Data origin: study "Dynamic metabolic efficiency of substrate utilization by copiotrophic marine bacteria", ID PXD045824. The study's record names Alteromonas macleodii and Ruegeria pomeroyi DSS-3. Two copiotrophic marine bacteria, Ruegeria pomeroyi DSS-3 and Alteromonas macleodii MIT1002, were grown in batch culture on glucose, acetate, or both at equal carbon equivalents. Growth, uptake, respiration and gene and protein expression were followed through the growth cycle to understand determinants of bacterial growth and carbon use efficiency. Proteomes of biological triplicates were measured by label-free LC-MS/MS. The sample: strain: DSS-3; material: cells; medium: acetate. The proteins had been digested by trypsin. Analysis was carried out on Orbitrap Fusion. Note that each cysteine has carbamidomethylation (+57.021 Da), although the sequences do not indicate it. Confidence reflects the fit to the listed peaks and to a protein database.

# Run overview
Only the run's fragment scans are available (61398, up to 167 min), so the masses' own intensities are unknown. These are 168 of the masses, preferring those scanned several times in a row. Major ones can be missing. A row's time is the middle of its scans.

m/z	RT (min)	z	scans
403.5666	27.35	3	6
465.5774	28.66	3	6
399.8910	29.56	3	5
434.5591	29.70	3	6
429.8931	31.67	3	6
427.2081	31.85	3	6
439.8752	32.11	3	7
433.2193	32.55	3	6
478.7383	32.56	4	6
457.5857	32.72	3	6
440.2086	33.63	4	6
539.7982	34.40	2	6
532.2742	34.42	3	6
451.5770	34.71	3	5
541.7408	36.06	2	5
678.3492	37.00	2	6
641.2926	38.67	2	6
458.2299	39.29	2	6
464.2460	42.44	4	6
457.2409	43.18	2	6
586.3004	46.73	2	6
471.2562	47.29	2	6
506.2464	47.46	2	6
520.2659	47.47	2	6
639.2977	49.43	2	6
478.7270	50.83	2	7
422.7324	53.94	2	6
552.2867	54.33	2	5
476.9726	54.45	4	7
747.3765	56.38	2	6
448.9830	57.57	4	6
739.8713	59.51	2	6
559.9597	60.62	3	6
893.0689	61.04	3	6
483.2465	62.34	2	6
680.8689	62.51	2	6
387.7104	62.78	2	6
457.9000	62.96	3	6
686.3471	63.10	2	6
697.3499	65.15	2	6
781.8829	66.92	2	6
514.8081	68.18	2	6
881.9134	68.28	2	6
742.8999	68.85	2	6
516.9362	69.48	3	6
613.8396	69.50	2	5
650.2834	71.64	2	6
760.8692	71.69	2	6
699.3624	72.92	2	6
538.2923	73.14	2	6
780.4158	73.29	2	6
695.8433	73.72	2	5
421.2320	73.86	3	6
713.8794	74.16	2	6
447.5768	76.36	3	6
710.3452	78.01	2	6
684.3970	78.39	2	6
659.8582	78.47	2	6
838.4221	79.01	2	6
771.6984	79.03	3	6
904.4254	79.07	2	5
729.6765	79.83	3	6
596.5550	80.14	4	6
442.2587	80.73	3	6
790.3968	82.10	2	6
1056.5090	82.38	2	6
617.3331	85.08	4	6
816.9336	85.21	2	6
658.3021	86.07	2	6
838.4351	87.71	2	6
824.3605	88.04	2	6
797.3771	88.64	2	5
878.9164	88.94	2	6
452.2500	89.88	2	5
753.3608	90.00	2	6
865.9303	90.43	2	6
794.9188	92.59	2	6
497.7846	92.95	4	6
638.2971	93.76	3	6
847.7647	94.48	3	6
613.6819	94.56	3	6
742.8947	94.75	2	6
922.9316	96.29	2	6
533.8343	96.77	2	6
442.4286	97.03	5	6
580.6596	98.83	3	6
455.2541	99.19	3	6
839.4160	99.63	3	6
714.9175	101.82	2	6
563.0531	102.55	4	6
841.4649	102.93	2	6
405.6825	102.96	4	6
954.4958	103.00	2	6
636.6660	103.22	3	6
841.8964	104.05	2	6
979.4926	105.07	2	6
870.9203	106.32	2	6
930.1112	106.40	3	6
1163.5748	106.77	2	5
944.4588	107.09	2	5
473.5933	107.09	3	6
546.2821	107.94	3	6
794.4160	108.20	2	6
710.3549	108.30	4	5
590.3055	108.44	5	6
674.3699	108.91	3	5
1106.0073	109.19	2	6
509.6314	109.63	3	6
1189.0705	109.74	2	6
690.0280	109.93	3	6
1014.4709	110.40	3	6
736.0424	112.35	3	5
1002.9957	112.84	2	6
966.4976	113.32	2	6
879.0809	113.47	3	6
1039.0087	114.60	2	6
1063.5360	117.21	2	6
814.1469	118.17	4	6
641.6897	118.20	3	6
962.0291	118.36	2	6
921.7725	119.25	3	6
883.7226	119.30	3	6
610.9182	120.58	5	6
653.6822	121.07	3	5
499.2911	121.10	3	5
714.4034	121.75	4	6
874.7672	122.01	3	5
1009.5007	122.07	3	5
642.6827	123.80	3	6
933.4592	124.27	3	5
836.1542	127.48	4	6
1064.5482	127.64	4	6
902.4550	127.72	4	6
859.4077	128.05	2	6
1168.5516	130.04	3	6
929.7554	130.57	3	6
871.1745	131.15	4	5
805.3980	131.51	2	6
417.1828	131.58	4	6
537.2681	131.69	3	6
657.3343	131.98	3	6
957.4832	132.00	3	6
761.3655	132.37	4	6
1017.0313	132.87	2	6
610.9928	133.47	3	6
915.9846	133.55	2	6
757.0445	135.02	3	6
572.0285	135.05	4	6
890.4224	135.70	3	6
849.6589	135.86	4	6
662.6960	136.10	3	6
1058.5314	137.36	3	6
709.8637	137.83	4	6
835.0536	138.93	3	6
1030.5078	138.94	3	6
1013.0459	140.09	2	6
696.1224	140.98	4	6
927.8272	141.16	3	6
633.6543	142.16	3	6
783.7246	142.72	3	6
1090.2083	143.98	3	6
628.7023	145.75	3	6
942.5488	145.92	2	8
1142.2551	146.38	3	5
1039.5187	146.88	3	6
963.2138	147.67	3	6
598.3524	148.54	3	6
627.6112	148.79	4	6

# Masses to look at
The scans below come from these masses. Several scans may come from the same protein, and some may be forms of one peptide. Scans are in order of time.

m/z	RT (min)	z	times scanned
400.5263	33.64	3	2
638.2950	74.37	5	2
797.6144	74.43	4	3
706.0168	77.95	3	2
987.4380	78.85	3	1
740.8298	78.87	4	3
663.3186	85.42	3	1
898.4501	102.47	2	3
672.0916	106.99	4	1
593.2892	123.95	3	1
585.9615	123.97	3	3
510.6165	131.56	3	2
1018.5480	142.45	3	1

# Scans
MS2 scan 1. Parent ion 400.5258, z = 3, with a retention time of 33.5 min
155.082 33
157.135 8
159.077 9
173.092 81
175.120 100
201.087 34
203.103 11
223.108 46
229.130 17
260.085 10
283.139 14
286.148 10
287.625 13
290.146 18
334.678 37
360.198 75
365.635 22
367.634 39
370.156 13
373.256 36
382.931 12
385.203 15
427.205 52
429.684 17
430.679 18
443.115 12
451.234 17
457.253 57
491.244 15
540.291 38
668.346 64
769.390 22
Peak annotations: 175.120 [y1 +R], 290.146 [y2 +D], 427.205 [y3 +H], 540.291 [y4 +L], 668.346 [y6 +GA], 334.678 [y6++], 769.390 [y7 +T], 385.203 [y7++], 201.087 [b2 +AE], 491.244 [y9-H2O++], 173.092 [a2], 159.077 [int. TG], 203.103 [int. TT]
Call: AEETTGALHDR
Reliability: firm
Close rivals: none in contention
From: Methionyl-tRNA formyltransferase (fmt, Q5LNI8)

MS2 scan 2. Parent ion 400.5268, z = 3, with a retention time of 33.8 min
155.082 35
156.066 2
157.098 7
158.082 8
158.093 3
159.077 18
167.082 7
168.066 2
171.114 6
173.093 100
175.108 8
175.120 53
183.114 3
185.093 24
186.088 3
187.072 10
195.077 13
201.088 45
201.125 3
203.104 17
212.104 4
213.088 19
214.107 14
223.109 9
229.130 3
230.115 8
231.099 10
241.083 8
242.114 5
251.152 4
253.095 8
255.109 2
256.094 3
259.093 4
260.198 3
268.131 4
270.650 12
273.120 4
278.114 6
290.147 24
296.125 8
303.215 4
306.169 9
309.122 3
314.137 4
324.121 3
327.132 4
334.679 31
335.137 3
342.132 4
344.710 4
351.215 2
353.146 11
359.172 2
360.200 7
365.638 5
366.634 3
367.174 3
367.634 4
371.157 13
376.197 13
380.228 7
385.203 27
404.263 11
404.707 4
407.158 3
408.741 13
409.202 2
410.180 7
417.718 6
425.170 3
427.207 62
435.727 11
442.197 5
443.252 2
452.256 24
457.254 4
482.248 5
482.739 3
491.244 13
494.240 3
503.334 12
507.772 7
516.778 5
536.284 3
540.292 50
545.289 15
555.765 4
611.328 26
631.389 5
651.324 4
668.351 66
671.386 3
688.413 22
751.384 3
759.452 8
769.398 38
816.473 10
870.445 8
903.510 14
Same precursor as scan 1 and at about the same time. The peaks in common include that scan's y1, y2, y3, y4, y6, y6++, y7 and y7++.
Peak annotations: 175.120 [y1 +R], 290.147 [y2 +D], 427.207 [y3 +H], 214.107 [y3++], 540.292 [y4 +L], 270.650 [y4++], 611.328 [y5 +A], 306.169 [y5++], 668.351 [y6 +G], 334.679 [y6++], 769.398 [y7 +T], 385.203 [y7++], 870.445 [y8 +T], 435.727 [y8++], 201.088 [b2 +AE], 158.093 [y1-NH3], 273.120 [y2-NH3], 410.180 [y3-NH3], 651.324 [y6-NH3], 751.384 [y7-H2O], 376.197 [y7-H2O++], 491.244 [y9-H2O++], 555.765 [y10-H2O++], 173.093 [a2], 159.077 [int. TG], 175.108 [int. TT-CO], 185.093 [int. TT-H2O], 203.104 [int. TT], 212.104 [int. TGA-H2O], 213.088 [int. ET-H2O], 230.115 [int. TGA], 231.099 [int. ET], 241.083 [int. EE-H2O], 251.152 [int. LH], 253.095 [int. HD], 259.093 [int. EE]
Call: AEETTGALHDR
Reliability: firm
Close rivals: none in contention
From: Methionyl-tRNA formyltransferase (fmt, Q5LNI8)

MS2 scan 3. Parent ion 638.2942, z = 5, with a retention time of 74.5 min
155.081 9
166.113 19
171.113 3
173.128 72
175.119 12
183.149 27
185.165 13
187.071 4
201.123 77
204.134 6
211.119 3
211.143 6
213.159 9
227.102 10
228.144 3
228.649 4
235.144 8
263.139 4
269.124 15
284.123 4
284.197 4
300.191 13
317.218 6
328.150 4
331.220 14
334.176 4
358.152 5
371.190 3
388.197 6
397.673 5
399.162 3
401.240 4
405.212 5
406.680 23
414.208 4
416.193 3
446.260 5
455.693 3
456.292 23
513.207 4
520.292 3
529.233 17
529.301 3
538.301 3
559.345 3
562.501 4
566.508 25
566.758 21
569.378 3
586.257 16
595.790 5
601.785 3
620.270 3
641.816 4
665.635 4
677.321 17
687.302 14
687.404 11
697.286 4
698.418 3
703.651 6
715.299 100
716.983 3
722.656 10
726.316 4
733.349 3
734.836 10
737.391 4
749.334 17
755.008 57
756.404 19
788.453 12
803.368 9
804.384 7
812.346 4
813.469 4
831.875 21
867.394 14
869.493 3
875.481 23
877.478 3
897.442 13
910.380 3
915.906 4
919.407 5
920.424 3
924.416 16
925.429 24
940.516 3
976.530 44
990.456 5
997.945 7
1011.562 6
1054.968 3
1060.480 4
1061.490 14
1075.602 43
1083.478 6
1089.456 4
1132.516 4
Peak annotations: 175.119 [y1 +R], 331.220 [y2 +R], 166.113 [y2++], 595.790 [y11++], 677.321 [y12++ +Y], 734.836 [y13++ +D], 803.368 [y14++ +H], 831.875 [y15++ +G], 867.394 [y16++ +A], 924.416 [y17++ +N], 997.945 [y18++ +F], 665.635 [y18+++], 1054.968 [y19++ +N], 703.651 [y19+++], 1083.478 [y20++ +G], 722.656 [y20+++], 755.008 [y21+++ +P], 228.144 [b2 +AR], 414.208 [b4 +GE], 529.233 [b5 +D], 586.257 [b6 +G], 715.299 [b7 +E], 358.152 [b7++], 812.346 [b8 +P], 406.680 [b8++], 925.429 [b9 +I], 687.302 [y5-NH3], 726.316 [y13-NH3++], 915.906 [y17-NH3++], 211.119 [b2-NH3], 697.286 [b7-H2O], 397.673 [b8-H2O++], 1061.490 [b11-H2O], 897.442 [a9], 155.081 [int. PG], 171.113 [int. GL], 183.149 [int. PI-CO], 187.071 [int. GE], 211.143 [int. PI], 227.102 [int. EP], 269.124 [int. PGN], 284.123 [int. GEP], 416.193 [int. PGNF]
Call: ARGEDGEPIPGNFNAGHDYGTAGLSEEDRR
Reliability: firm
Close rivals: none in contention
From: Cytochrome c domain-containing protein (SPOA0039, Q5LLJ8)
Likely interfering peptide: TVVTSTGALELGK [z=2] - 201.123 [b2], 204.134 [y2], 300.191 [b3], 317.218 [y3], 401.240 [b4], 446.260 [y4], 559.345 [y5], 687.404 [y7], 788.453 [y8], 875.481 [y9], 976.530 [y10], 1075.602 [y11]

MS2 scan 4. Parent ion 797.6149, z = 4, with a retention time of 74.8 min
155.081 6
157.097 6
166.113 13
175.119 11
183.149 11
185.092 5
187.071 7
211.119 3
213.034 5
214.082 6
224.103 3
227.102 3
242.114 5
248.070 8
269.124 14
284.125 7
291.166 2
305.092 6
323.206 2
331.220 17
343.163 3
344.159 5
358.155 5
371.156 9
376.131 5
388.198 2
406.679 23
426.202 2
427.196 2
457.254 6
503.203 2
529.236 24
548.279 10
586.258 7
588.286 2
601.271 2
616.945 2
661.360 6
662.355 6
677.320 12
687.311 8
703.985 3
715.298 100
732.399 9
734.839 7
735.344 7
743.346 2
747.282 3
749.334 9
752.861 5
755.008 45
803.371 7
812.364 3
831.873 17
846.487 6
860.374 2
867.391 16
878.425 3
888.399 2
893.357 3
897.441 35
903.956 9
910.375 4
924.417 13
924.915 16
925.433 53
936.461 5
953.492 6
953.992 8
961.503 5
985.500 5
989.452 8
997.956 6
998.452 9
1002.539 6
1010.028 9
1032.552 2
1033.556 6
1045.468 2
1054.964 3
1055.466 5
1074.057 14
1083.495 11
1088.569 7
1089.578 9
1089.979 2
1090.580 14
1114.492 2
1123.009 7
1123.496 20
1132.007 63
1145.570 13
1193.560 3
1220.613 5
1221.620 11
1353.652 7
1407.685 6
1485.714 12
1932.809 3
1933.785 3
The same neutral mass as scan 3, at another charge and at about the same time. Shared peaks include scan 3's y14++, y15++, y16++, y17++, y18++, y19++, y20++ and y21+++.
Peak annotations: 175.119 [y1 +R], 331.220 [y2 +R], 166.113 [y2++], 1353.652 [y12], 677.320 [y12++], 734.839 [y13++ +D], 803.371 [y14++ +H], 831.873 [y15++ +G], 867.391 [y16++ +A], 924.417 [y17++ +N], 997.956 [y18++ +F], 1054.964 [y19++ +N], 1083.495 [y20++ +G], 1132.007 [y21++ +P], 755.008 [y21+++], 529.236 [b5], 586.258 [b6 +G], 715.298 [b7 +E], 358.155 [b7++], 812.364 [b8 +P], 406.679 [b8++], 925.433 [b9 +I], 1193.560 [b12 +PGN], 687.311 [y5-NH3], 344.159 [y5-NH3++], 989.452 [y18-NH3++], 1123.009 [y21-H2O++], 1123.496 [y21-NH3++], 211.119 [b2-NH3], 588.286 [b12-H2O++], 897.441 [a9], 155.081 [int. PG], 187.071 [int. GE], 227.102 [int. EP], 269.124 [int. PGN], 284.125 [int. GEP], 601.271 [int. PGNFNA], 735.344 [y13++ isotope], 924.915 [y17++ isotope], 998.452 [y18++ isotope], 1055.466 [y19++ isotope]
Call: ARGEDGEPIPGNFNAGHDYGTAGLSEEDRR
Reliability: firm
Close rivals: none in contention
From: Cytochrome c domain-containing protein (SPOA0039, Q5LLJ8)

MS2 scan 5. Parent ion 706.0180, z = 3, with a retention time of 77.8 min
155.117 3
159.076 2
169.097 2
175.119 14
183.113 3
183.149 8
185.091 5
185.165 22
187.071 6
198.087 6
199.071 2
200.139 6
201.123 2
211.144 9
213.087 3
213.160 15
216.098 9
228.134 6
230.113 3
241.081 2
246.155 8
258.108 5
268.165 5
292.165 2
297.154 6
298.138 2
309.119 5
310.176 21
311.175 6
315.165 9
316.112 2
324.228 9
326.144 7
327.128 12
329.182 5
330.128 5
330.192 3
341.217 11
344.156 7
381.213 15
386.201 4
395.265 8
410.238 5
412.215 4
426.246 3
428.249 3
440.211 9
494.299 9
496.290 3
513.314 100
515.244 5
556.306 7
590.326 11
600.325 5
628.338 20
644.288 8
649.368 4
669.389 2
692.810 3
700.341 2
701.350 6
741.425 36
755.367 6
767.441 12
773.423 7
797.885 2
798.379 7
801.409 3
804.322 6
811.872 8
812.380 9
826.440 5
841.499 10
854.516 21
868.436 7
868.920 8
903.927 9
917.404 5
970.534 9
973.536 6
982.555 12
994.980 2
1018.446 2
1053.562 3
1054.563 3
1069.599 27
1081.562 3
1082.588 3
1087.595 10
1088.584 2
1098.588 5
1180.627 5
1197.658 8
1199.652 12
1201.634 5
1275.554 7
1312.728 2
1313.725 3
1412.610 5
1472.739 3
Peak annotations: 310.176 [y2 +YK], 381.213 [y3 +A], 494.299 [y4 +L], 841.499 [y7 +HPL], 970.534 [y8 +E], 1098.588 [y9 +Q], 1199.652 [y10 +T], 600.325 [y10++], 1312.728 [y11 +L], 1472.739 [y12 +C], 801.409 [y13++ +E], 200.139 [b2 +KA], 315.165 [b3 +D], 386.201 [b4 +A], 515.244 [b5 +E], 644.288 [b6 +E], 804.322 [b7 +C], 917.404 [b8 +L], 1018.446 [b9 +T], 1275.554 [b11 +QE], 1412.610 [b12 +H], 811.872 [b14++ +PL], 868.436 [b15++ +L], 903.927 [b16++ +A], 292.165 [y2-H2O], 1081.562 [y9-NH3], 183.113 [b2-NH3], 297.154 [b3-H2O], 298.138 [b3-NH3], 185.091 [b4-NH3++], 700.341 [parent-NH3+++], 258.108 [int. ADA], 316.112 [int. DAE], 324.228 [int. PLL], 330.128 [int. AEE], 395.265 [int. PLLA], 812.380 [b14++ isotope], 1313.725 [y11 isotope]
Call: KADAEECLTQEHPLLAYK
Reliability: firm
Close rivals: none in contention
From: Cytochrome c domain-containing protein (SPOA0039, Q5LLJ8)
Likely interfering peptide: LVQSQIIDPAVAR [z=2] - 175.119 [y1], 213.160 [b2], 246.155 [y2], 341.217 [b3], 428.249 [b4], 513.314 [y5], 556.306 [b5], 628.338 [y6], 669.389 [b6], 741.425 [y7], 1069.599 [y10], 1197.658 [y11]

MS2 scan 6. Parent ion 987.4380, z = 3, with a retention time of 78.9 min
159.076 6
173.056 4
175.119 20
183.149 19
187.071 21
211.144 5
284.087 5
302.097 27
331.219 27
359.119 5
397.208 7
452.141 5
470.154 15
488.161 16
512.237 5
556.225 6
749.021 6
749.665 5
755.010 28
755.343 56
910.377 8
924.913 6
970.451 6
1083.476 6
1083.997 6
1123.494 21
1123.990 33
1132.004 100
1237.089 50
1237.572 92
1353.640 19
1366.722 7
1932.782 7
Compared with scan 4, the neutral mass is about 227.14 Da lighter. The peaks in common include scan 4's y1, y2, y12, y20++ and y21++. Shifted by that mass: that scan's b5 to 302.097 (b3 here), b6 to 359.119 (b4 here), b7 to 488.161 (b5 here).
Peak annotations: 175.119 [y1 +R], 331.219 [y2 +R], 1353.640 [y12], 1083.476 [y20++], 1132.004 [y21++ +P], 1237.089 [y23++ +PI], 187.071 [b2 +GE], 302.097 [b3 +D], 359.119 [b4 +G], 488.161 [b5 +E], 1123.494 [y21-NH3++], 284.087 [b3-H2O], 470.154 [b5-H2O], 159.076 [a2], 173.056 [int. DG], 183.149 [int. PI-CO], 211.144 [int. PI], 397.208 [int. GEPI], 1123.990 [y21-NH3++ isotope]
Call: GEDGEPIPGNFNAGHDYGTAGLSEEDRR
Reliability: good
Close rivals: none in contention
From: Cytochrome c domain-containing protein (SPOA0039, Q5LLJ8)

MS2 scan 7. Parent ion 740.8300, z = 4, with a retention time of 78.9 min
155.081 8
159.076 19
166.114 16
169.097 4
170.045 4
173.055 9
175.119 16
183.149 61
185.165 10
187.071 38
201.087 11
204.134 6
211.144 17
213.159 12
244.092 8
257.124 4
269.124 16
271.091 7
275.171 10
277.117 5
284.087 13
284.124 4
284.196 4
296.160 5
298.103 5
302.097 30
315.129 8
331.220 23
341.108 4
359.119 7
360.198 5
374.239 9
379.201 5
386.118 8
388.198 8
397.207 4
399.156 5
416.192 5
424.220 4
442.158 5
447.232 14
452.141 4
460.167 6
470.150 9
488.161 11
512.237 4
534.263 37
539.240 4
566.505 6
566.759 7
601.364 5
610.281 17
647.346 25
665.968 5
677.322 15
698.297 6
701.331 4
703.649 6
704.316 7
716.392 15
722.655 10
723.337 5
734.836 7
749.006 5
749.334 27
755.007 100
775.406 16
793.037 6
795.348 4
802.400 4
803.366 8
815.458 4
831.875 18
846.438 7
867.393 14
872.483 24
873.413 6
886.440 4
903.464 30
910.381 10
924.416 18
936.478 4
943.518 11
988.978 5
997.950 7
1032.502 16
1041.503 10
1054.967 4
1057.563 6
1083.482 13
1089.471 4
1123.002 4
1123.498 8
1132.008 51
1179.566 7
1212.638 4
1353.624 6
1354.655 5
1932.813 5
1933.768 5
Same neutral mass as scan 6, at another charge and at about the same time. Shared peaks include scan 6's b2, b3, b4, b5, y1, y2, y20++ and y21++.
Peak annotations: 175.119 [y1 +R], 331.220 [y2 +R], 166.114 [y2++], 1032.502 [y9], 677.322 [y12++ +YGT], 734.836 [y13++ +D], 803.366 [y14++ +H], 831.875 [y15++ +G], 867.393 [y16++ +A], 924.416 [y17++ +N], 997.950 [y18++ +F], 1054.967 [y19++ +N], 703.649 [y19+++], 1083.482 [y20++ +G], 722.655 [y20+++], 1132.008 [y21++ +P], 755.007 [y21+++], 187.071 [b2 +GE], 302.097 [b3 +D], 359.119 [b4 +G], 488.161 [b5 +E], 698.297 [b7 +PI], 795.348 [b8 +P], 886.440 [y7-H2O], 1123.002 [y21-H2O++], 1123.498 [y21-NH3++], 284.087 [b3-H2O], 341.108 [b4-H2O], 470.150 [b5-H2O], 159.076 [a2], 460.167 [a5], 155.081 [int. PG], 173.055 [int. DG], 183.149 [int. PI-CO], 211.144 [int. PI], 269.124 [int. PGN], 284.124 [int. GEP], 397.207 [int. GEPI], 416.192 [int. PGNF]
Call: GEDGEPIPGNFNAGHDYGTAGLSEEDRR
Reliability: firm
Close rivals: none in contention
From: Cytochrome c domain-containing protein (SPOA0039, Q5LLJ8)

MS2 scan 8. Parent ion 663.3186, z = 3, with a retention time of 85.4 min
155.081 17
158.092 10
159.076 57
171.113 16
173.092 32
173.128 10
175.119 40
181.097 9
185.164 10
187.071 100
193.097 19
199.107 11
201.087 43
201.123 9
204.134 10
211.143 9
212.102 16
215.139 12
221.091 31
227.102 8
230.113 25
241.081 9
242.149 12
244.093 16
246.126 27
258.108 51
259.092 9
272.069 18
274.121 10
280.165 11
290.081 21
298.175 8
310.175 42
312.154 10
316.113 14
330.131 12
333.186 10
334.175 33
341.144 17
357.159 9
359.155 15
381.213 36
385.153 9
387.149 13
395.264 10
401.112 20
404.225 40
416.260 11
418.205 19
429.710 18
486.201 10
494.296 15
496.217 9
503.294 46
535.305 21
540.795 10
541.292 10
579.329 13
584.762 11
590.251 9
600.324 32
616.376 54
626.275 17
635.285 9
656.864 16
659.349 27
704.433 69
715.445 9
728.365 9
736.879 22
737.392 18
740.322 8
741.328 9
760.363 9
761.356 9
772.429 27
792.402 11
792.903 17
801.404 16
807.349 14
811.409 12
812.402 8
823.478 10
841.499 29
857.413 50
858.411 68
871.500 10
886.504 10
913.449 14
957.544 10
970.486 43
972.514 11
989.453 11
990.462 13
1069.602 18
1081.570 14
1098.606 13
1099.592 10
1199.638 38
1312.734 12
Against scan 5, this peptide measures about 128.10 Da lighter. The peaks in common include scan 5's y2, y3, y4, y7, y10, y10++, y11 and y13++. Moved by the same mass: that scan's b3 to 187.071 (b2 here), b4 to 258.108 (b3 here), b5 to 387.149 (b4 here).
Peak annotations: 310.175 [y2 +YK], 381.213 [y3 +A], 494.296 [y4 +L], 704.433 [y6 +PL], 841.499 [y7 +H], 1199.638 [y10 +TQE], 600.324 [y10++], 1312.734 [y11 +L], 656.864 [y11++], 736.879 [y12++ +C], 801.404 [y13++ +E], 187.071 [b2 +AD], 258.108 [b3 +A], 387.149 [b4 +E], 1081.570 [y9-NH3], 540.795 [y9-H2O++], 541.292 [y9-NH3++], 728.365 [y12-NH3++], 792.402 [y13-H2O++], 857.413 [y14-NH3++], 159.076 [a2], 230.113 [a3], 359.155 [a4], 316.113 [int. DAE], 330.131 [int. AEE], 395.264 [int. PLLA], 496.217 [int. TQEH], 792.903 [y13-H2O++ isotope]
Call: ADAEECLTQEHPLLAYK
Reliability: firm
Close rivals: none in contention
From: Cytochrome c domain-containing protein (SPOA0039, Q5LLJ8)
Likely interfering peptide: KDTEHEIEADTVLVATGR [z=3] - 175.119 [y1], 333.186 [y3], 404.225 [y4], 503.294 [y5], 616.376 [y6], 715.445 [y7], 740.322 [b6]

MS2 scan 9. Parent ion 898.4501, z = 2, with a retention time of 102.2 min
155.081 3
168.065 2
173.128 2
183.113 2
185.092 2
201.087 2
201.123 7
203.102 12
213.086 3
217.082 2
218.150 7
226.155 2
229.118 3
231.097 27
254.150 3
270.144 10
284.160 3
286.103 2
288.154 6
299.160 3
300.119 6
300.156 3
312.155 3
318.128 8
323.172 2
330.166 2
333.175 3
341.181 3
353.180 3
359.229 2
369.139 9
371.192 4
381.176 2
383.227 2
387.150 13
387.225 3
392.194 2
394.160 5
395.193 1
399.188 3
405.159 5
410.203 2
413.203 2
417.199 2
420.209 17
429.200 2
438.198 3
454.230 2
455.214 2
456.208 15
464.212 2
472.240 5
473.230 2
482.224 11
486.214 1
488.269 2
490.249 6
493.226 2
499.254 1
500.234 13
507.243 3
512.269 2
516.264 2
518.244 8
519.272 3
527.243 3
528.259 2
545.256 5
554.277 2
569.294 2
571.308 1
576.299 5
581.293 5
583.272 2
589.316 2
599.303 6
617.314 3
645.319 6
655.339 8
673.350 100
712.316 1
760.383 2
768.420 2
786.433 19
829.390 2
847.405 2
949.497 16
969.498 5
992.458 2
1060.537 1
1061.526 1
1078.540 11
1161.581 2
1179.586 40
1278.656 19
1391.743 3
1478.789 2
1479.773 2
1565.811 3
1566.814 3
Peak annotations: 218.150 [y2 +AK], 333.175 [y3 +D], 420.209 [y4 +S], 519.272 [y5 +V], 576.299 [y6 +G], 673.350 [y7 +P], 786.433 [y8 +L], 949.497 [y9 +Y], 1078.540 [y10 +E], 1179.586 [y11 +T], 1278.656 [y12 +V], 1391.743 [y13 +L], 1565.811 [y15 +SS], 231.097 [b2 +TE], 318.128 [b3 +S], 405.159 [b4 +S], 518.244 [b5 +L], 617.314 [b6 +V], 847.405 [b8 +TE], 201.123 [y2-NH3], 655.339 [y7-H2O], 768.420 [y8-H2O], 1060.537 [y10-H2O], 1161.581 [y11-H2O], 581.293 [y11-H2O++], 213.086 [b2-H2O], 300.119 [b3-H2O], 387.150 [b4-H2O], 500.234 [b5-H2O], 599.303 [b6-H2O], 829.390 [b8-H2O], 992.458 [b9-H2O], 203.102 [a2], 490.249 [a5], 589.316 [a6], 155.081 [int. PG], 217.082 [int. ES], 254.150 [int. PGV], 270.144 [int. SSL-H2O], 288.154 [int. SSL], 312.155 [int. VTE-H2O], 330.166 [int. VTE], 341.181 [int. PGVS], 387.225 [int. SSLV], 394.160 [int. TEY], 417.199 [int. ESSL], 456.208 [int. PGVSD], 493.226 [int. VTEY], 507.243 [int. TEYL], 527.243 [int. PGVSDA], 1566.814 [y15 isotope]
Call: TESSLVTEYLPGVSDAK
Reliability: firm
Close rivals: none in contention
From: Cytochrome c domain-containing protein (SPOA0039, Q5LLJ8)
Likely interfering peptide: DLAEVWDPNIPTADNK [z=2] - 229.118 [b2], 300.156 [b3], 429.200 [b4], 645.319 [y6], 969.498 [y9]

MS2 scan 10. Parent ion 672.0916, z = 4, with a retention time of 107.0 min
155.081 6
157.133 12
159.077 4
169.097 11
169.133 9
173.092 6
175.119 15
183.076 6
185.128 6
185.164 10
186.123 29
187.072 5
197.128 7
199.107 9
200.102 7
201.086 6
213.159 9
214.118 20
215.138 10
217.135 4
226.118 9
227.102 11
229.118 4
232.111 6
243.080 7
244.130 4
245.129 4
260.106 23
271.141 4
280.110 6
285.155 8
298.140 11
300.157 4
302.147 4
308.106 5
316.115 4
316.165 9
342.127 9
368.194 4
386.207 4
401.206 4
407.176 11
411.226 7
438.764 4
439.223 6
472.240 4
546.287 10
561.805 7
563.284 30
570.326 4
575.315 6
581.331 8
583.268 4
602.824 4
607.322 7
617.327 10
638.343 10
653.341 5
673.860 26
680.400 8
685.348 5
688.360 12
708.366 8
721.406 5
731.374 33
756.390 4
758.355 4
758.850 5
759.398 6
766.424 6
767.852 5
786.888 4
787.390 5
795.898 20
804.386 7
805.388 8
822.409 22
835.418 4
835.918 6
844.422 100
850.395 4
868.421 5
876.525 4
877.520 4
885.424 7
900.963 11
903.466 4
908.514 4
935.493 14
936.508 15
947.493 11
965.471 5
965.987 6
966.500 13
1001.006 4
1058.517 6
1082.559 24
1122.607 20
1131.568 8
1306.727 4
Peak annotations: 175.119 [y1 +R], 947.493 [y9], 602.824 [y11++ +TR], 638.343 [y12++ +A], 673.860 [y13++ +A], 731.374 [y14++ +D], 795.898 [y15++ +E], 844.422 [y16++ +P], 563.284 [y16+++], 900.963 [y17++ +L], 1001.006 [y19++ +AE], 1058.517 [y20++ +D], 214.118 [b2 +NV], 285.155 [b3 +A], 570.326 [b6 +TAL], 685.348 [b7 +D], 756.390 [b8 +A], 885.424 [b9 +E], 302.147 [y3-NH3], 786.888 [y15-H2O++], 835.418 [y16-H2O++], 368.194 [b4-H2O], 186.123 [a2], 155.081 [int. AT-H2O], 157.133 [int. AL-CO], 159.077 [int. DA-CO], 173.092 [int. AT], 183.076 [int. AE-H2O], 185.128 [int. AL], 187.072 [int. DA], 199.107 [int. PE-CO], 201.086 [int. AE], 226.118 [int. ATA-H2O], 227.102 [int. PE], 229.118 [int. LD], 244.130 [int. ATA], 300.157 [int. ALD], 316.115 [int. DAE], 342.127 [int. PED], 411.226 [int. AELP], 787.390 [y15-H2O++ isotope], 835.918 [y16-H2O++ isotope]
Call: NVATALDAELPEDAATRPEVFGVGSR
Reliability: firm
Close rivals: none in contention
From: Cytochrome c domain-containing protein (SPOA0039, Q5LLJ8)

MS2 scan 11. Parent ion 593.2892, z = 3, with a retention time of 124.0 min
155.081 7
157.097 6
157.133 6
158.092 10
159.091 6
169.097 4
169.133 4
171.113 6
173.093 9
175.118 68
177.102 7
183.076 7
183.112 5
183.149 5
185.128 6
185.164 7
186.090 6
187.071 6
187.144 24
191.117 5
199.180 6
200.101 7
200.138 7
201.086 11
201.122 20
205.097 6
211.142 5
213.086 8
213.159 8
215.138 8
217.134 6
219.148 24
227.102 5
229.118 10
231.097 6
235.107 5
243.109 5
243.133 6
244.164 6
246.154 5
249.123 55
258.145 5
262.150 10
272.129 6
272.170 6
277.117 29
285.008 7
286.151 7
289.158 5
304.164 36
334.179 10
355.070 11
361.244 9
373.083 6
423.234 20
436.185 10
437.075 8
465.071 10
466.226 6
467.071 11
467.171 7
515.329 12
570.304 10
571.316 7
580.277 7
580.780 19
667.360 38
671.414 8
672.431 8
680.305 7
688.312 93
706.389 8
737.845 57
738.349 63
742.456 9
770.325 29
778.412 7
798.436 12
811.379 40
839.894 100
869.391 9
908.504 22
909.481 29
Peak annotations: 175.118 [y1 +R], 423.234 [y3 +TF], 570.304 [y4 +F], 667.360 [y5 +P], 334.179 [y5++], 580.277 [y9++], 688.312 [y11++ +SE], 737.845 [y12++ +V], 811.379 [y13++ +F], 839.894 [y14++ +G], 157.097 [b2 +VG], 304.164 [b3 +F], 869.391 [b8], 158.092 [y1-NH3], 286.151 [b3-H2O], 177.102 [int. GF-CO], 205.097 [int. GF], 215.138 [int. EL-CO], 243.109 [int. QN], 243.133 [int. EL], 249.123 [int. FT], 467.171 [int. SELD(na)], 738.349 [y12++ isotope]
Call: VGFVSELDQNPFTFR with a sodium ion in place of a proton (+21.982 Da); the site is not settled
Reliability: good
Close rivals: none in contention
From: Cytochrome c domain-containing protein (SPOA0039, Q5LLJ8)

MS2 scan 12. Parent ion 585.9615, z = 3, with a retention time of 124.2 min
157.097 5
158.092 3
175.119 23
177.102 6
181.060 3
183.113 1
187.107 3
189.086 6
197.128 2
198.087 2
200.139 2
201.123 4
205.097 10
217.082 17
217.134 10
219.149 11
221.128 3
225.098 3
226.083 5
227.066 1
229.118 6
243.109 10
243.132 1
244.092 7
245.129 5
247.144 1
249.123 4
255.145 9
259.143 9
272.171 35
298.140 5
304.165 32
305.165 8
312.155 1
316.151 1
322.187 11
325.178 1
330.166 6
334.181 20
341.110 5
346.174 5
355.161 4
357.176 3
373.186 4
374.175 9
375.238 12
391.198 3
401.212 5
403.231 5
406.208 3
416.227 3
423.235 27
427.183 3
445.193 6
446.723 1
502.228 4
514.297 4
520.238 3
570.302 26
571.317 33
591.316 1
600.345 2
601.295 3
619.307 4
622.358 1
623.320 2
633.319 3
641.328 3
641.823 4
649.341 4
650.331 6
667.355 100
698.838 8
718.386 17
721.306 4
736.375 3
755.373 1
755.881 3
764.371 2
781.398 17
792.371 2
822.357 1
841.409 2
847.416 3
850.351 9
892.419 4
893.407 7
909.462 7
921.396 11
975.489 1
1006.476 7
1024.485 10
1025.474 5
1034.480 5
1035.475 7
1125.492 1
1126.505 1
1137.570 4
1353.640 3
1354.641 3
Relative to scan 11, this peptide measures about 21.98 Da lighter. The peaks in common include that scan's b2, b3, y1, y3, y4, y5 and y5++. Shifted by that mass: scan 11's b8 to 847.416.
Peak annotations: 175.119 [y1 +R], 322.187 [y2 +F], 423.235 [y3 +T], 570.302 [y4 +F], 667.355 [y5 +P], 334.181 [y5++], 781.398 [y6 +N], 391.198 [y6++], 909.462 [y7 +Q], 1024.485 [y8 +D], 1137.570 [y9 +L], 1353.640 [y11 +SE], 157.097 [b2 +VG], 304.165 [b3 +F], 403.231 [b4 +V], 619.307 [b6 +SE], 847.416 [b8 +LD], 158.092 [y1-NH3], 406.208 [y3-NH3], 649.341 [y5-H2O], 650.331 [y5-NH3], 325.178 [y5-H2O++], 764.371 [y6-NH3], 446.723 [y7-NH3++], 1006.476 [y8-H2O], 601.295 [b6-H2O], 375.238 [a4], 591.316 [a6], 177.102 [int. GF-CO], 187.107 [int. VS], 189.086 [int. SE-CO], 201.123 [int. LD-CO], 205.097 [int. GF], 217.082 [int. SE], 217.134 [int. PF-CO], 219.149 [int. FV-CO], 221.128 [int. FT-CO], 229.118 [int. LD], 243.109 [int. QN], 243.132 [int. EL], 244.092 [int. DQ], 245.129 [int. PF], 247.144 [int. FV], 249.123 [int. FT], 298.140 [int. VSE-H2O], 312.155 [int. SEL-H2O], 316.151 [int. VSE], 330.166 [int. SEL], 346.174 [int. PFT], 357.176 [int. LDQ], 445.193 [int. SELD], 1354.641 [y11 isotope]
Call: VGFVSELDQNPFTFR
Reliability: firm
Close rivals: none in contention
From: Cytochrome c domain-containing protein (SPOA0039, Q5LLJ8)

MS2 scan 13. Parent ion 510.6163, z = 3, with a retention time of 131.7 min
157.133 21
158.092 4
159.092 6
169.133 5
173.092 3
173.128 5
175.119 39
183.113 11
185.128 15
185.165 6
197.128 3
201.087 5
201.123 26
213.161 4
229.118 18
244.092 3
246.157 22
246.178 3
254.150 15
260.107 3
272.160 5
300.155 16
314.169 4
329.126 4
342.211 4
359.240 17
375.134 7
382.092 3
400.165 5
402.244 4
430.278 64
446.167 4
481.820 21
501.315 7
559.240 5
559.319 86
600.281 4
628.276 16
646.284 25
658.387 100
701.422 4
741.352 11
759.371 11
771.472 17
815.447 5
Peak annotations: 175.119 [y1 +R], 246.157 [y2 +A], 359.240 [y3 +L], 430.278 [y4 +A], 559.319 [y5 +E], 658.387 [y6 +V], 771.472 [y7 +I], 201.123 [b2 +LS], 272.160 [b3 +A], 646.284 [b7], 759.371 [b8 +L], 158.092 [y1-NH3], 342.211 [y3-NH3], 183.113 [b2-H2O], 254.150 [b3-H2O], 628.276 [b7-H2O], 741.352 [b8-H2O], 173.128 [a2], 157.133 [int. AL-CO], 173.092 [int. EA-CO], 185.128 [int. AL], 185.165 [int. IV-CO], 201.087 [int. EA], 213.161 [int. IV], 229.118 [int. DL], 244.092 [int. GAD], 260.107 [int. AMG], 300.155 [int. ADL], 314.169 [int. EAL], 375.134 [int. MGAD]
Call: LSAMGADLIVEALAR
Reliability: firm
Close rivals: none in contention
From: Methionyl-tRNA formyltransferase (fmt, Q5LNI8)

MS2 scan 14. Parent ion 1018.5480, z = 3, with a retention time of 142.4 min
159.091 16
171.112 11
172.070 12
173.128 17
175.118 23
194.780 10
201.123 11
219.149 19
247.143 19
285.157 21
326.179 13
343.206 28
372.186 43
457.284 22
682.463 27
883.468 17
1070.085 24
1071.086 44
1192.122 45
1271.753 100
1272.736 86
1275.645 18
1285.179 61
Peak annotations: 175.118 [y1 +R], 343.206 [y3 +PA], 682.463 [y6 +LLL], 1271.753 [y11], 883.468 [y16++], 1070.085 [y19++ +PYL], 201.123 [b2 +SL], 372.186 [b4 +NG], 326.179 [y3-NH3], 173.128 [a2], 171.112 [int. GI], 172.070 [int. NG], 285.157 [int. LNG], 159.091 [Imm-W]
Call: SLNGIWATAPYLHNGSVPTLYDLLLPAR at M+1
Reliability: fair
Close rivals: SLNGIWATAPYLHN(deam)GSVPTLYDLLLPAR [speculative]
From: Cytochrome c domain-containing protein (SPOA0039, Q5LLJ8)

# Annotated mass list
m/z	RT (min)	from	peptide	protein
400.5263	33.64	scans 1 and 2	AEETTGALHDR	fmt
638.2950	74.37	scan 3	ARGEDGEPIPGNFNAGHDYGTAGLSEEDRR	Cytochrome c domain-containing protein (Q5LLJ8)
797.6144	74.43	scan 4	ARGEDGEPIPGNFNAGHDYGTAGLSEEDRR	Cytochrome c domain-containing protein (Q5LLJ8)
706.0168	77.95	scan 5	KADAEECLTQEHPLLAYK	Cytochrome c domain-containing protein (Q5LLJ8)
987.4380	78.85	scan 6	GEDGEPIPGNFNAGHDYGTAGLSEEDRR	Cytochrome c domain-containing protein (Q5LLJ8)
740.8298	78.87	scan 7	GEDGEPIPGNFNAGHDYGTAGLSEEDRR	Cytochrome c domain-containing protein (Q5LLJ8)
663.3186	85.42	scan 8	ADAEECLTQEHPLLAYK	Cytochrome c domain-containing protein (Q5LLJ8)
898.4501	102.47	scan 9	TESSLVTEYLPGVSDAK	Cytochrome c domain-containing protein (Q5LLJ8)
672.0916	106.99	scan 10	NVATALDAELPEDAATRPEVFGVGSR	Cytochrome c domain-containing protein (Q5LLJ8)
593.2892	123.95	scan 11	VGFVSELDQNPFTFR and a sodium ion in place of a proton (+21.982 Da), position not fixed by the fragments	Cytochrome c domain-containing protein (Q5LLJ8)
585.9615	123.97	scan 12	VGFVSELDQNPFTFR	Cytochrome c domain-containing protein (Q5LLJ8)
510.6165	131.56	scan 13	LSAMGADLIVEALAR	fmt
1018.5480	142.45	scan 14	SLNGIWATAPYLHNGSVPTLYDLLLPAR at M+1 (uncertain)	Cytochrome c domain-containing protein (Q5LLJ8)

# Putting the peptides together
- Scans 1, 2 and 13: 2 peptides of Methionyl-tRNA formyltransferase (fmt, Q5LNI8). These scans cover residues 157-182 of its 301 residues.
- Scans 3, 4, 5, 6, 7, 8, 9, 10, 11, 12 and 14: 8 peptides of Cytochrome c domain-containing protein (SPOA0039, Q5LLJ8). These scans cover residues 486-502, 504-521, 524-551, 554-579 and 586-630 of its 639 residues.